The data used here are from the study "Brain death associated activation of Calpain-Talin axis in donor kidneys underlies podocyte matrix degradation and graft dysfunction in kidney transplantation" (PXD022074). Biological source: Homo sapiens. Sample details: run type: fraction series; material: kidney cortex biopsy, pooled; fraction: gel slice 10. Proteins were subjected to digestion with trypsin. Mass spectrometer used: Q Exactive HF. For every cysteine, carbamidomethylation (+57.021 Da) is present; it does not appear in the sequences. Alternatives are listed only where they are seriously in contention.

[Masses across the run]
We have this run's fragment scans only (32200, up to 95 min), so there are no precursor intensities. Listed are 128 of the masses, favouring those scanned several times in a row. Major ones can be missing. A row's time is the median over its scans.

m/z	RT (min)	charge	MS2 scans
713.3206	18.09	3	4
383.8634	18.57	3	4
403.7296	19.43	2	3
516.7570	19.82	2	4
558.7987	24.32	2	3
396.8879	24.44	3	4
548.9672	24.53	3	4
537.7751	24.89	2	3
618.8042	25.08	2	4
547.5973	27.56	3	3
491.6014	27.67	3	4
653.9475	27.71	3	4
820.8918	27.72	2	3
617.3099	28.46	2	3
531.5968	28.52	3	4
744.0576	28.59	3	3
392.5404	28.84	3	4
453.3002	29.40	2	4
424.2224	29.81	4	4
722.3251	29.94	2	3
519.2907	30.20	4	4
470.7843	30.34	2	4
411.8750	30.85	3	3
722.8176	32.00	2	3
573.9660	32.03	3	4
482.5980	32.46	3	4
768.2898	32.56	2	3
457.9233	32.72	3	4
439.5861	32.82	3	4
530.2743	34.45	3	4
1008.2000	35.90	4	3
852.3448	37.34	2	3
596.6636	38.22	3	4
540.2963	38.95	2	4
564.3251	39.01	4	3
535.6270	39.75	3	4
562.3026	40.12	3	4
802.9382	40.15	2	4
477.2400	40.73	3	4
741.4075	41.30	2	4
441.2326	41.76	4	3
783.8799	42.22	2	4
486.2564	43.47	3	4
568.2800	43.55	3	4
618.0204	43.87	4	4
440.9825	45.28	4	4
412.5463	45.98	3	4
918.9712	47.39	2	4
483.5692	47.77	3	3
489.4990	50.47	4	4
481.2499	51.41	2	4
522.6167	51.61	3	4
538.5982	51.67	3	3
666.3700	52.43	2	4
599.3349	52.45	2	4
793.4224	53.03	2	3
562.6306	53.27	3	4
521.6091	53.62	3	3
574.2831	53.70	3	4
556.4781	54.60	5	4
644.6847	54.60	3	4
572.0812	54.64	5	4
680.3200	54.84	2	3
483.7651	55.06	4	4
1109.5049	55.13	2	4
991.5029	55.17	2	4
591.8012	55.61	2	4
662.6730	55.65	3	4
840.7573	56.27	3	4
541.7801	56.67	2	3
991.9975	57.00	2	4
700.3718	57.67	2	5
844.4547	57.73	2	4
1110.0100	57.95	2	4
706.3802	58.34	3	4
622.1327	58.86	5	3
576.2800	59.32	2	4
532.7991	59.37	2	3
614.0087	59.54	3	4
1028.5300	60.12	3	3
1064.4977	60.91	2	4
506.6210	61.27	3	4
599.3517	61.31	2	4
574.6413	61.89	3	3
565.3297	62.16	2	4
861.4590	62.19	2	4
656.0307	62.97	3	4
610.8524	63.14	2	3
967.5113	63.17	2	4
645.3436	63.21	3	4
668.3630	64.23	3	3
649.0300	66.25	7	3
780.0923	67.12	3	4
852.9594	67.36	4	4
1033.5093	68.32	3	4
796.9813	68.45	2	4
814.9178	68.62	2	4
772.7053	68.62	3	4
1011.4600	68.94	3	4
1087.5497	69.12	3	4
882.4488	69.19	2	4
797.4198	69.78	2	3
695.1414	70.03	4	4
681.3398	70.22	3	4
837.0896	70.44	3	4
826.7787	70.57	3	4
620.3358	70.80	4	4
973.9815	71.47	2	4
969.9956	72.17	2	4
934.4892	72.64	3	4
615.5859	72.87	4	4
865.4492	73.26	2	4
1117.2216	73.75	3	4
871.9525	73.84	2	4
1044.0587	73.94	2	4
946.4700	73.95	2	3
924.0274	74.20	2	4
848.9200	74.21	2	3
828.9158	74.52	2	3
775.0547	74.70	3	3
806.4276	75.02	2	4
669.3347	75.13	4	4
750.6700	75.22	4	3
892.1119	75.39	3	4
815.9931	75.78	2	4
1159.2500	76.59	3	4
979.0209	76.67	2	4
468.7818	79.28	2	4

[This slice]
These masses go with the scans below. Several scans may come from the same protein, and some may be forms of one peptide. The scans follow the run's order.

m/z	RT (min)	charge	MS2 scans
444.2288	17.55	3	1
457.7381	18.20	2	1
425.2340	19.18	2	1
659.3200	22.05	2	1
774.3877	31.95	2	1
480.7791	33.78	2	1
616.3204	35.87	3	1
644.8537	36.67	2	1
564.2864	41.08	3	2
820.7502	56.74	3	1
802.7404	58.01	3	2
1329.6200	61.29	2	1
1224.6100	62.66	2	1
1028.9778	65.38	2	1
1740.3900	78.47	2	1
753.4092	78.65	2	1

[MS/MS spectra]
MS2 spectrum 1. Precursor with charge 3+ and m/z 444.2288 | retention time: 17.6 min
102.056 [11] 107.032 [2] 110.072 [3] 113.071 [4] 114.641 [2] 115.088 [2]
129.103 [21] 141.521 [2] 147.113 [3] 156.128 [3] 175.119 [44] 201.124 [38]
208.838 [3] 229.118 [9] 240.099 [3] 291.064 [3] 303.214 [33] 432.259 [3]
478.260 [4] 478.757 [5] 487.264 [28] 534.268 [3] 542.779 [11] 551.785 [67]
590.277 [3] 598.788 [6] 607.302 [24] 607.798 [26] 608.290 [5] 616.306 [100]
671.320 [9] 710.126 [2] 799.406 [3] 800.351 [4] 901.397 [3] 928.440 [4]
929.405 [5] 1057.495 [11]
Assigned peaks:
mz,ion
616.31,y9++
551.79,y8++
175.12,y1+
201.12,a2+
303.21,y2+
487.26,y7++
607.80,y9-NH3++
607.30,y9-H2O++
542.78,y8-H2O++
102.06,imm. E
229.12,b2+
478.76,y7-H2O++ iso1
478.26,y7-H2O++
432.26,y3+
Rank 1: VEEQREQEKR
Confidence: firm
Next best: none
Source protein: Actin-binding protein WASF2 (WASF2, Q9Y6W5)

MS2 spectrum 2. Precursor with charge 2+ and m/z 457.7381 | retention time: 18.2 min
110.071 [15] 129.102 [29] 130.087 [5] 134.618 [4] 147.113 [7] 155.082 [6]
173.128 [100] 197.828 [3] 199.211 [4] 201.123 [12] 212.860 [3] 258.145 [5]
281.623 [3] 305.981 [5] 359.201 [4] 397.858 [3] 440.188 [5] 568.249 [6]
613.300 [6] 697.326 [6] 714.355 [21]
Assigned peaks:
mz,ion
173.13,a2+
129.10,y1-H2O+
714.36,y6+
110.07,imm. H
201.12,b2+
147.11,y1+
697.33,y6-NH3+
613.30,y5+
440.19,TSNH internal
258.15,y2-NH3+
130.09,y1-NH3+
Rank 1: SLTSNHQK
Confidence: good
Next best: none
Source protein: Caveolae-associated protein 2 (CAVIN2, O95810)

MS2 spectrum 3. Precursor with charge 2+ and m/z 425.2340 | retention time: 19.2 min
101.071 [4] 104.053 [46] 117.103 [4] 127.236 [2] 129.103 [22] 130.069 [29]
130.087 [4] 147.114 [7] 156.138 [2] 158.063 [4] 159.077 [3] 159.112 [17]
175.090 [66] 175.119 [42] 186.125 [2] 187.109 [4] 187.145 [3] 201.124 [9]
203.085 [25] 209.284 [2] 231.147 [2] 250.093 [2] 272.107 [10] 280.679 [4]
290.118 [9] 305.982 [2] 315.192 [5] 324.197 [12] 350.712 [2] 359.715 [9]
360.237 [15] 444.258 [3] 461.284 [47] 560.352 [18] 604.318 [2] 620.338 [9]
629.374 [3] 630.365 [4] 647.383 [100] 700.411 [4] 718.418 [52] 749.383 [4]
Assigned peaks:
mz,ion
647.38,y6+
175.09,a2+
718.42,y7+
461.28,y4+
104.05,imm. M
175.12,y1+
203.09,b2+
560.35,y5+
159.11,SV-CO internal
360.24,y3+
324.20,y6++
272.11,b3-H2O+
290.12,b3+
359.72,y7++
201.12,VT internal
315.19,y6-H2O++
700.41,y7-H2O+
630.37,y6-NH3+
280.68,y5++
187.11,SV internal
629.37,y6-H2O+
159.08,AS internal
444.26,y4-NH3+
186.13,GK internal
231.15,y4++
350.71,y7-H2O++
Rank 1: MASVTGKR
Confidence: firm
Next best: none
Source protein: Glycerol-3-phosphate dehydrogenase, mitochondrial (GPD2, P43304)

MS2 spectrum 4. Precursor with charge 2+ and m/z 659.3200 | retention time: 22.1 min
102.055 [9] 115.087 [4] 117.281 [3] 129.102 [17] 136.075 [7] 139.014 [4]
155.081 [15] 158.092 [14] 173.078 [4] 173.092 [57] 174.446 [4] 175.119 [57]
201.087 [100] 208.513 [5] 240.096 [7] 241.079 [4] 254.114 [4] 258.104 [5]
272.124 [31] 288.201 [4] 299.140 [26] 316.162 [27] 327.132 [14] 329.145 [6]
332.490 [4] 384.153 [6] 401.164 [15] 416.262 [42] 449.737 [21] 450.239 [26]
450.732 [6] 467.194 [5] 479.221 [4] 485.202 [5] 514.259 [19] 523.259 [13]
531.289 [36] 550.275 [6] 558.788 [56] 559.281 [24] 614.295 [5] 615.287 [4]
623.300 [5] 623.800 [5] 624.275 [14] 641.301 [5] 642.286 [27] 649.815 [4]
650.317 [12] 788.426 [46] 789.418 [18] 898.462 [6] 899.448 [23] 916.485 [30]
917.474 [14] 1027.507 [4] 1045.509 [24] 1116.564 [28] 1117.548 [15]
Assigned peaks:
mz,ion
201.09,b2+
175.12,y1+
173.09,a2+
558.79,y9++
788.43,y6+
416.26,y3+
531.29,y4+
272.12,b3+
916.49,y7+
1116.56,y9+
450.24,y7-NH3++
899.45,y7-NH3+
449.74,y7-H2O++
514.26,y4-NH3+
401.16,b4+
158.09,y1-NH3+
650.32,p-NH3++
102.06,imm. E
329.15,AEQ internal
550.28,y9-NH3++
614.30,y10-H2O++
623.80,y10++ iso1
623.30,y10++
1027.51,y8-H2O+
254.11,b3-H2O+
649.82,p-H2O++
288.20,y2+
Rank 1: AEAEQEKDQLR picked at isotope +1
Confidence: good
Next best: none
Source protein: Optineurin (OPTN, Q96CV9)

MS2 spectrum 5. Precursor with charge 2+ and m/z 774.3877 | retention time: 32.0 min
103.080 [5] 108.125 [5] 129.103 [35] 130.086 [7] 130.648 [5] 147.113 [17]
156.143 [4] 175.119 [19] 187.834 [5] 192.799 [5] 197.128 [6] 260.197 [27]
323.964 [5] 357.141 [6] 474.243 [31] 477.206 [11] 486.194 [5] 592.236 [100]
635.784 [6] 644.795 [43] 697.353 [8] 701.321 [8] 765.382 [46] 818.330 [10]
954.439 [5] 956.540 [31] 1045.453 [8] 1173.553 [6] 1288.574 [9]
Assigned peaks:
mz,ion
592.24,b4+
765.38,p-H2O++
644.80,b10++
129.10,y1-H2O+
956.54,y8+
260.20,y2+
147.11,y1+
477.21,b3+
818.33,b6+
1288.57,b10+
1045.45,b8+
697.35,PEVQKD internal
130.09,y1-NH3+
1173.55,b9+
635.78,b10-H2O++
Rank 1: (+42.01)-RYDDPEVQKDIK
Confidence: fair
Next best: none
Source protein: Stress-70 protein, mitochondrial (HSPA9, P38646), if the peptide is right

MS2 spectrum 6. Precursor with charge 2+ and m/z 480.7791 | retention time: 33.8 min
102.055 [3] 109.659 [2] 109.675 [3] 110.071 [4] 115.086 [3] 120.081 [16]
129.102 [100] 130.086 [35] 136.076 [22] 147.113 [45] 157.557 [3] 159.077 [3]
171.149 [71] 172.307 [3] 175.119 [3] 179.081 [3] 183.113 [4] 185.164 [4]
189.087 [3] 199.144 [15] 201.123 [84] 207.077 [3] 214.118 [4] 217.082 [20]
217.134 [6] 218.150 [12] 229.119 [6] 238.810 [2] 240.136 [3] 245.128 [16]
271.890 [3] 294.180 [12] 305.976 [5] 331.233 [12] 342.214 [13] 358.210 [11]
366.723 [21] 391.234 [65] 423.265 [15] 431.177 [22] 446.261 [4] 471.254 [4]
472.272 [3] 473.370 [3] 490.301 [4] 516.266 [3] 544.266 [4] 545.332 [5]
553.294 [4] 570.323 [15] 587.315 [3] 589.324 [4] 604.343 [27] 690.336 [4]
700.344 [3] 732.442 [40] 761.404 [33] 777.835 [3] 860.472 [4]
Assigned peaks:
mz,ion
129.10,y1-H2O+
201.12,a2+
391.23,y3+
147.11,y1+
732.44,y6+
130.09,y1-NH3+
604.34,y5+
366.72,y6++
120.08,imm. F
245.13,PF internal
570.32,b5+
423.27,y7++
342.21,KNV internal
294.18,y2+
358.21,y6-NH3++
217.13,PF-CO internal
229.12,b2+
490.30,y4+
214.12,NV internal
471.25,b4+
553.29,b5-NH3+
587.32,y5-NH3+
Rank 1: DIKNVPFK
Confidence: firm
Next best: none
Source protein: Stress-70 protein, mitochondrial (HSPA9, P38646)

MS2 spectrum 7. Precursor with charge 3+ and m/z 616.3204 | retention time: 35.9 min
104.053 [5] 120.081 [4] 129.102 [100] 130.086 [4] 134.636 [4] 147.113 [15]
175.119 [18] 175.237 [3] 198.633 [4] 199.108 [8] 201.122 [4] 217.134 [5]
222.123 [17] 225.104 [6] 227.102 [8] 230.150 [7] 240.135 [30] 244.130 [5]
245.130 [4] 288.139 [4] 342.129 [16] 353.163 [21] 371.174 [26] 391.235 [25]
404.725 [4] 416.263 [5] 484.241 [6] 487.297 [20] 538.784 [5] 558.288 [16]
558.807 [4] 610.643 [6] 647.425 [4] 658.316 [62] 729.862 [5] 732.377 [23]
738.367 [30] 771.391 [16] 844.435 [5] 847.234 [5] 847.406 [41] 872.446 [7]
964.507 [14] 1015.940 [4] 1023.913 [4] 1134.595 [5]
Assigned peaks:
mz,ion
658.32,b6+
847.41,y7+
732.38,y6+
487.30,y4+
175.12,y1+
558.29,b10++
771.39,b7+
872.45,b8+
610.64,p-NH3+++
104.05,imm. M
416.26,y3+
538.78,y9++
Rank 1: RETGVDLTKDNMALQR
Confidence: firm
Next best: none
Source protein: Stress-70 protein, mitochondrial (HSPA9, P38646)

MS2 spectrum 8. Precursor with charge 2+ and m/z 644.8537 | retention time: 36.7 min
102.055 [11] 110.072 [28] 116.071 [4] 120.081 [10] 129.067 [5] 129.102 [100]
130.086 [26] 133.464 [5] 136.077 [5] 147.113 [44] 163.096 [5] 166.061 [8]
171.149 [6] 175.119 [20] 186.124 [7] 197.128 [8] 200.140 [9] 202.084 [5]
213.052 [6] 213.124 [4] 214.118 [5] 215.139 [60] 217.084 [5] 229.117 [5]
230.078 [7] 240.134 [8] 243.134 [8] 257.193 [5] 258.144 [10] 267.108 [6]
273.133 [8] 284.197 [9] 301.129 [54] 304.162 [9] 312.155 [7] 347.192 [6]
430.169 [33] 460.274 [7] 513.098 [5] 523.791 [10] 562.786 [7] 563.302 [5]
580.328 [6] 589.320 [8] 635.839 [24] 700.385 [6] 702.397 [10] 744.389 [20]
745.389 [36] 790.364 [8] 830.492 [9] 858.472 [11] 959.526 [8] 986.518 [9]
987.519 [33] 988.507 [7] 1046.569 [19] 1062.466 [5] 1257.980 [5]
Assigned peaks:
mz,ion
129.10,y1-H2O+
215.14,a2+
147.11,y1+
130.09,y1-NH3+
635.84,p-H2O++
1046.57,y9+
102.06,a1+
523.79,y9++
702.40,y6+
258.14,y2-H2O+
830.49,y7+
959.53,y8+
589.32,y5+
243.13,b2+
312.16,b3-H2O+
460.27,y4+
562.79,b10-H2O++
700.39,b6+
580.33,y10++
347.19,y3+
Rank 1: ELSEKLELAEK
Confidence: firm
Next best: none
Source protein: Optineurin (OPTN, Q96CV9)

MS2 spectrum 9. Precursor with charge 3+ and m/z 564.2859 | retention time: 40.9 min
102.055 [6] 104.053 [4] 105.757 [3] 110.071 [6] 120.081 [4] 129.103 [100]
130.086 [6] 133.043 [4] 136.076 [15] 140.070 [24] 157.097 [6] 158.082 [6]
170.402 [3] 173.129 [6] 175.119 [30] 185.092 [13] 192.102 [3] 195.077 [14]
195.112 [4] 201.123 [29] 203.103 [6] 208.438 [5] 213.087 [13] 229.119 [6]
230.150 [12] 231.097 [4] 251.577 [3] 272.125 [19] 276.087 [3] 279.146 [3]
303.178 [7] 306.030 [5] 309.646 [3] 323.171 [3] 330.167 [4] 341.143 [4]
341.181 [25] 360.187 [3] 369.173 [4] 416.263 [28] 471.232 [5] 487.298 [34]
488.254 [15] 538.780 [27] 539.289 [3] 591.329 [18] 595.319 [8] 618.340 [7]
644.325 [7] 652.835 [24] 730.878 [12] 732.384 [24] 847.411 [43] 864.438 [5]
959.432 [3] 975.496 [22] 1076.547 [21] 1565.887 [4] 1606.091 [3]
Against scan 7, the neutral mass is about 156.10 Da lighter. The peaks in common include that scan's y1+, y3+, y4+, y6+, y7+ and y9++.
Assigned peaks:
mz,ion
129.10,GV-CO internal
847.41,y7+
487.30,y4+
175.12,y1+
201.12,DL-CO internal
416.26,y3+
538.78,y9++
732.38,y6+
652.84,y11++
975.50,y8+
1076.55,y9+
272.13,GVD internal
488.25,y8++
213.09,b2-H2O+
230.15,TK internal
730.88,y13++
595.32,y10++
644.33,y11-NH3++
618.34,y5+
303.18,y2+
229.12,DL internal
203.10,a2+
102.06,a1+
157.10,GV internal
471.23,b9-H2O++
104.05,imm. M
369.17,b4-H2O+
231.10,b2+
330.17,DLT internal
Rank 1: ETGVDLTKDNMALQR
Confidence: firm
Next best: none
Source protein: Stress-70 protein, mitochondrial (HSPA9, P38646)

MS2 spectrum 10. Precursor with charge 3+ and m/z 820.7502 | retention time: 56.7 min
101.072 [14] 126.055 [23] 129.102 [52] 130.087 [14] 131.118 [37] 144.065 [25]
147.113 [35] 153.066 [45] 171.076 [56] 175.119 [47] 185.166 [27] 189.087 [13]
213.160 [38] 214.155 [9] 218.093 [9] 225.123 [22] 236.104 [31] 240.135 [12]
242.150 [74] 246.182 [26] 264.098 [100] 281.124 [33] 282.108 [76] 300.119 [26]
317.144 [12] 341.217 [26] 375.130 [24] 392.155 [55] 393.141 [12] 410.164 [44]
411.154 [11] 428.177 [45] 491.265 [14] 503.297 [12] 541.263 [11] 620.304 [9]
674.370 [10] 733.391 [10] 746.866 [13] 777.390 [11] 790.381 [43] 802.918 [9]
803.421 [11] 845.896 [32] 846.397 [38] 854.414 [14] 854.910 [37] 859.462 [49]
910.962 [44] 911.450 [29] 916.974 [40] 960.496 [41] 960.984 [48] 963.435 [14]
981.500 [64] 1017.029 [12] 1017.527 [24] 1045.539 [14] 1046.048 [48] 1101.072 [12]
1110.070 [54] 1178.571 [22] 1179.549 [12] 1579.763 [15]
Assigned peaks:
mz,ion
282.11,b2-H2O+
129.10,y1-H2O+
428.18,b3+
410.16,b3-H2O+
910.96,y17++
790.38,y15++
960.50,y18++
846.40,y16-NH3++ iso1
147.11,y1+
845.90,y16-NH3++
246.18,y2+
341.22,QIV internal
300.12,b2+
144.07,a1+
1017.53,y19++ iso1
1178.57,y10+
1579.76,y15+
130.09,y1-NH3+
854.41,y16++
491.27,y4+
963.44,y8+
101.07,imm. Q
746.87,y14++
1017.03,y19++
541.26,b4+
411.15,b3-NH3+
733.39,y6+
620.30,y5+
Rank 1: (+42.01)-EQQIVIQSSGGLSKDDIENMVK
Confidence: fair
Next best: none
Source protein: Stress-70 protein, mitochondrial (HSPA9, P38646), if the peptide is right

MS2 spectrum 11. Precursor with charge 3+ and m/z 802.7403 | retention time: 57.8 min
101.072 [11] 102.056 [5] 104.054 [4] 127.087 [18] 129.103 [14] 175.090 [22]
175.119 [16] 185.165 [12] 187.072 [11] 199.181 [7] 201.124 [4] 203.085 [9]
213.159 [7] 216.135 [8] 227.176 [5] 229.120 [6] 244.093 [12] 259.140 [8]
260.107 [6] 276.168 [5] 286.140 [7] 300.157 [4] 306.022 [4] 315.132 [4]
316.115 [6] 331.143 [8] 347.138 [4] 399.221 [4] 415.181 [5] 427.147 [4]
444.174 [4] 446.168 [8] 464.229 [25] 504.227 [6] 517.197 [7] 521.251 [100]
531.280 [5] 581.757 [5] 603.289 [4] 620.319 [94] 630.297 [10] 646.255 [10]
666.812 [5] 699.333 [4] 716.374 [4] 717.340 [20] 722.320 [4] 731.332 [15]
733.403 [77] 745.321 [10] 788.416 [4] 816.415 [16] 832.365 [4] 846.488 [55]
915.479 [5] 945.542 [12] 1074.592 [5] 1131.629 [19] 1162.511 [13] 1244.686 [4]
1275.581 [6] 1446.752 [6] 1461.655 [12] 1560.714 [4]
Assigned peaks:
mz,ion
521.25,y5+
620.32,y6+
733.40,y7+
846.49,y8+
464.23,y4+
175.09,a2+
1131.63,y11+
175.12,y1+
731.33,b14++
1162.51,b11+
1461.66,b14+
185.17,VI-CO internal
244.09,QD internal
945.54,y9+
101.07,imm. Q
187.07,DA internal
646.26,b6+
745.32,b7+
203.09,b2+
216.14,SK internal
259.14,y2-NH3+
446.17,b4+
331.14,b3+
286.14,DIG internal
213.16,VI internal
199.18,IL-CO internal
316.12,DAE internal
1446.75,y14+
260.11,MQ internal
1275.58,b12+
504.23,y5-NH3+
229.12,EV internal
581.76,b11++
102.06,imm. E
666.81,b13++
276.17,y2+
227.18,IL internal
1074.59,y10+
415.18,DAEV internal
300.16,AEV internal
832.37,b8+
104.05,imm. M
1244.69,y12+
722.32,b14-H2O++
347.14,GGMT internal
716.37,y7-NH3+
201.12,EV-CO internal
315.13,QDA internal
603.29,y6-NH3+
1560.71,b15+
444.17,QDAE internal
Rank 1: AMQDAEVSKSDIGEVILVGGMTR
Confidence: firm
Next best: none
Source protein: Stress-70 protein, mitochondrial (HSPA9, P38646)

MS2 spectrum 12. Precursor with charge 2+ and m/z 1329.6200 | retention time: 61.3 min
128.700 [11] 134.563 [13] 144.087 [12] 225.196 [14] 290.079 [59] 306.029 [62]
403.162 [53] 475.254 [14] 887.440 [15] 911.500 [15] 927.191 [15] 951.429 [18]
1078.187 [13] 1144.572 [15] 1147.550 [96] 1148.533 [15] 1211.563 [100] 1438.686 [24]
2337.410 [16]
Assigned peaks:
mz,ion
1211.56,y11+
290.08,b2+
403.16,b3+
1438.69,y13+
951.43,y9+
887.44,y9-CH4SO+
475.25,y5+
Rank 1: CELSSSVQTDINLPYLTM(+15.99)DSSGPK
Confidence: good
Next best: none
Source protein: Stress-70 protein, mitochondrial (HSPA9, P38646)

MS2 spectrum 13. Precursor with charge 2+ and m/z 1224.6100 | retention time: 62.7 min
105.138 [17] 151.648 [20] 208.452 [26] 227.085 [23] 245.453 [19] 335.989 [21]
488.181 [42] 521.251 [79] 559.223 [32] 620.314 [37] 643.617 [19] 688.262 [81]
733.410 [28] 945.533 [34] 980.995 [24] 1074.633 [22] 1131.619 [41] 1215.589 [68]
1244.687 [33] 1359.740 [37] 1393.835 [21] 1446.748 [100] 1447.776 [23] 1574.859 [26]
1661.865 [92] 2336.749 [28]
Compared with scan 11, this peptide measures about 42.01 Da heavier. Shared peaks include that scan's y5+, y6+, y7+, y11+, y12+ and y14+. Shifted by that mass: scan 11's b4+ to 488.18, b6+ to 688.26.
Assigned peaks:
mz,ion
1446.75,y14+
1661.87,y16+
688.26,b6+
521.25,y5+
1215.59,p-H2O++
488.18,b4+
1131.62,y11+
620.31,y6+
1359.74,y13+
1244.69,y12+
559.22,b5+
733.41,y7+
1574.86,y15+
227.09,b2-H2O+
Rank 1: (+42.01)-AMQDAEVSKSDIGEVILVGGMTR
Confidence: good
Next best: none
Source protein: Stress-70 protein, mitochondrial (HSPA9, P38646)

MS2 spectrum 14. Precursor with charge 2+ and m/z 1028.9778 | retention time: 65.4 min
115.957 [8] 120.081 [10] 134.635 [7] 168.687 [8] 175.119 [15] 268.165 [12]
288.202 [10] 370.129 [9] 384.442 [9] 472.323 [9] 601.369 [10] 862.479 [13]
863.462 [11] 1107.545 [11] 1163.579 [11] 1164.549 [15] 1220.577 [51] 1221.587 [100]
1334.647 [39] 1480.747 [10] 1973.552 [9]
Assigned peaks:
mz,ion
1221.59,y11+
1334.65,y12+
1164.55,y10+
175.12,y1+
1107.55,y9+
863.46,y7+
120.08,imm. F
288.20,y2+
601.37,y5+
472.32,y4+
Rank 1: STNGDTFLGGEDFDQ(+0.98)ALLR
Confidence: good
Next best: STN(+0.98)GDTFLGGEDFDQALLR - speculative
Source protein: Stress-70 protein, mitochondrial (HSPA9, P38646)

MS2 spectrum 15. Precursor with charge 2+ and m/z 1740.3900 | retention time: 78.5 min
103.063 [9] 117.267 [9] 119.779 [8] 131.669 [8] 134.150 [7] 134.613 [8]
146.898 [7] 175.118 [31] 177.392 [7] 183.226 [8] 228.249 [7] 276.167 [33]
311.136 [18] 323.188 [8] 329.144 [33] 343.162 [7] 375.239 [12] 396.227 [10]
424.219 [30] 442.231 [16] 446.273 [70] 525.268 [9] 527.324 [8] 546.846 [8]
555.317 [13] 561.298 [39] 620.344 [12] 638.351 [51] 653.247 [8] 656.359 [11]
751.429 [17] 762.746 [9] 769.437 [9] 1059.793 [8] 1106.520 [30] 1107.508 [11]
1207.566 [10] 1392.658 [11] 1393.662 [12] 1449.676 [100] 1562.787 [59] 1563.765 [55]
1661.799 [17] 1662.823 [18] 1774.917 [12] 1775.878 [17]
Assigned peaks:
mz,ion
1449.68,y16+
446.27,y4+
1562.79,y17+
638.35,b6-H2O+
561.30,y5+
329.14,b3+
276.17,y2+
175.12,y1+
424.22,b4-H2O+
1106.52,y11+
311.14,b3-H2O+
1661.80,y18+
751.43,b7-H2O+
442.23,b4+
555.32,b5+
1774.92,y19+
1393.66,y15+ iso1
375.24,y3+
1392.66,y15+
656.36,b6+
1207.57,y12+
769.44,b7+
Rank 1: EAQLLTLQNTSEFDILVIGGGATGSGCALDAVTR picked at isotope +2
Confidence: good
Next best: EAQLLTLQN(+0.98)TSEFDILVIGGGATGSGCALDAVTR picked at isotope +1 - speculative
Source protein: Glycerol-3-phosphate dehydrogenase, mitochondrial (GPD2, P43304)

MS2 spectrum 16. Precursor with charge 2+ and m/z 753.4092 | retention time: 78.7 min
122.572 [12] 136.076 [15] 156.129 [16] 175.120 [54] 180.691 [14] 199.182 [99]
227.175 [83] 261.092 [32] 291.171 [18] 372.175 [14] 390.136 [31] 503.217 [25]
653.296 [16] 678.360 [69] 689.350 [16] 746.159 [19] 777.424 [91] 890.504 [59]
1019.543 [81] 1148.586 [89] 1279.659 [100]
Assigned peaks:
mz,ion
1279.66,y10+
199.18,a2+
777.42,y6+
1148.59,y9+
227.18,b2+
1019.54,y8+
678.36,y5+
890.50,y7+
175.12,y1+
261.09,ME internal
390.14,MEE internal
503.22,LMEE internal
372.18,EEL internal
Rank 1: LLMEELVNFIER
Confidence: firm
Next best: none
Source protein: Integrator complex subunit 9 (INTS9, Q9NV88)

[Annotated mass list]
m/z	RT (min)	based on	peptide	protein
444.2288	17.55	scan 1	VEEQREQEKR	WASF2
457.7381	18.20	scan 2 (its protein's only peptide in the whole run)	SLTSNHQK	CAVIN2 (rests on one peptide)
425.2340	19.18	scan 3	MASVTGKR	GPD2
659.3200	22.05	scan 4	AEAEQEKDQLR picked at isotope +1	OPTN
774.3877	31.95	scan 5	(+42.01)-RYDDPEVQKDIK (uncertain)	HSPA9, if the peptide is right
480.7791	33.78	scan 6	DIKNVPFK	HSPA9
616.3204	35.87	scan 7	RETGVDLTKDNMALQR	HSPA9
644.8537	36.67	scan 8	ELSEKLELAEK	OPTN
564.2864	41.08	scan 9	ETGVDLTKDNMALQR	HSPA9
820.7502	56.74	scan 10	(+42.01)-EQQIVIQSSGGLSKDDIENMVK (uncertain)	HSPA9, if the peptide is right
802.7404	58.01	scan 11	AMQDAEVSKSDIGEVILVGGMTR	HSPA9
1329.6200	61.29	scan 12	CELSSSVQTDINLPYLTM(+15.99)DSSGPK	HSPA9
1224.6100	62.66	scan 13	(+42.01)-AMQDAEVSKSDIGEVILVGGMTR	HSPA9
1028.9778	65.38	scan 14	STNGDTFLGGEDFDQ(+0.98)ALLR (site uncertain)	HSPA9
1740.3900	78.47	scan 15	EAQLLTLQNTSEFDILVIGGGATGSGCALDAVTR picked at isotope +2	GPD2
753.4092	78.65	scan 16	LLMEELVNFIER	INTS9

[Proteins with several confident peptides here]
- Scans 3 and 15: 2 peptides of Glycerol-3-phosphate dehydrogenase, mitochondrial (GPD2, P43304). These scans cover residues 58-91 and 511-518 of its 727 residues.
- Scans 4 and 8: 2 peptides of Optineurin (OPTN, Q96CV9). These scans cover residues 134-144 and 425-435 of its 577 residues.
- Scans 6, 7, 9, 11, 12, 13 and 14: 6 peptides of Stress-70 protein, mitochondrial (HSPA9, P38646). These scans cover residues 136-143, 266-284, 292-307, 317-340 and 369-391 of its 679 residues. Scans 5 and 10 may belong here too.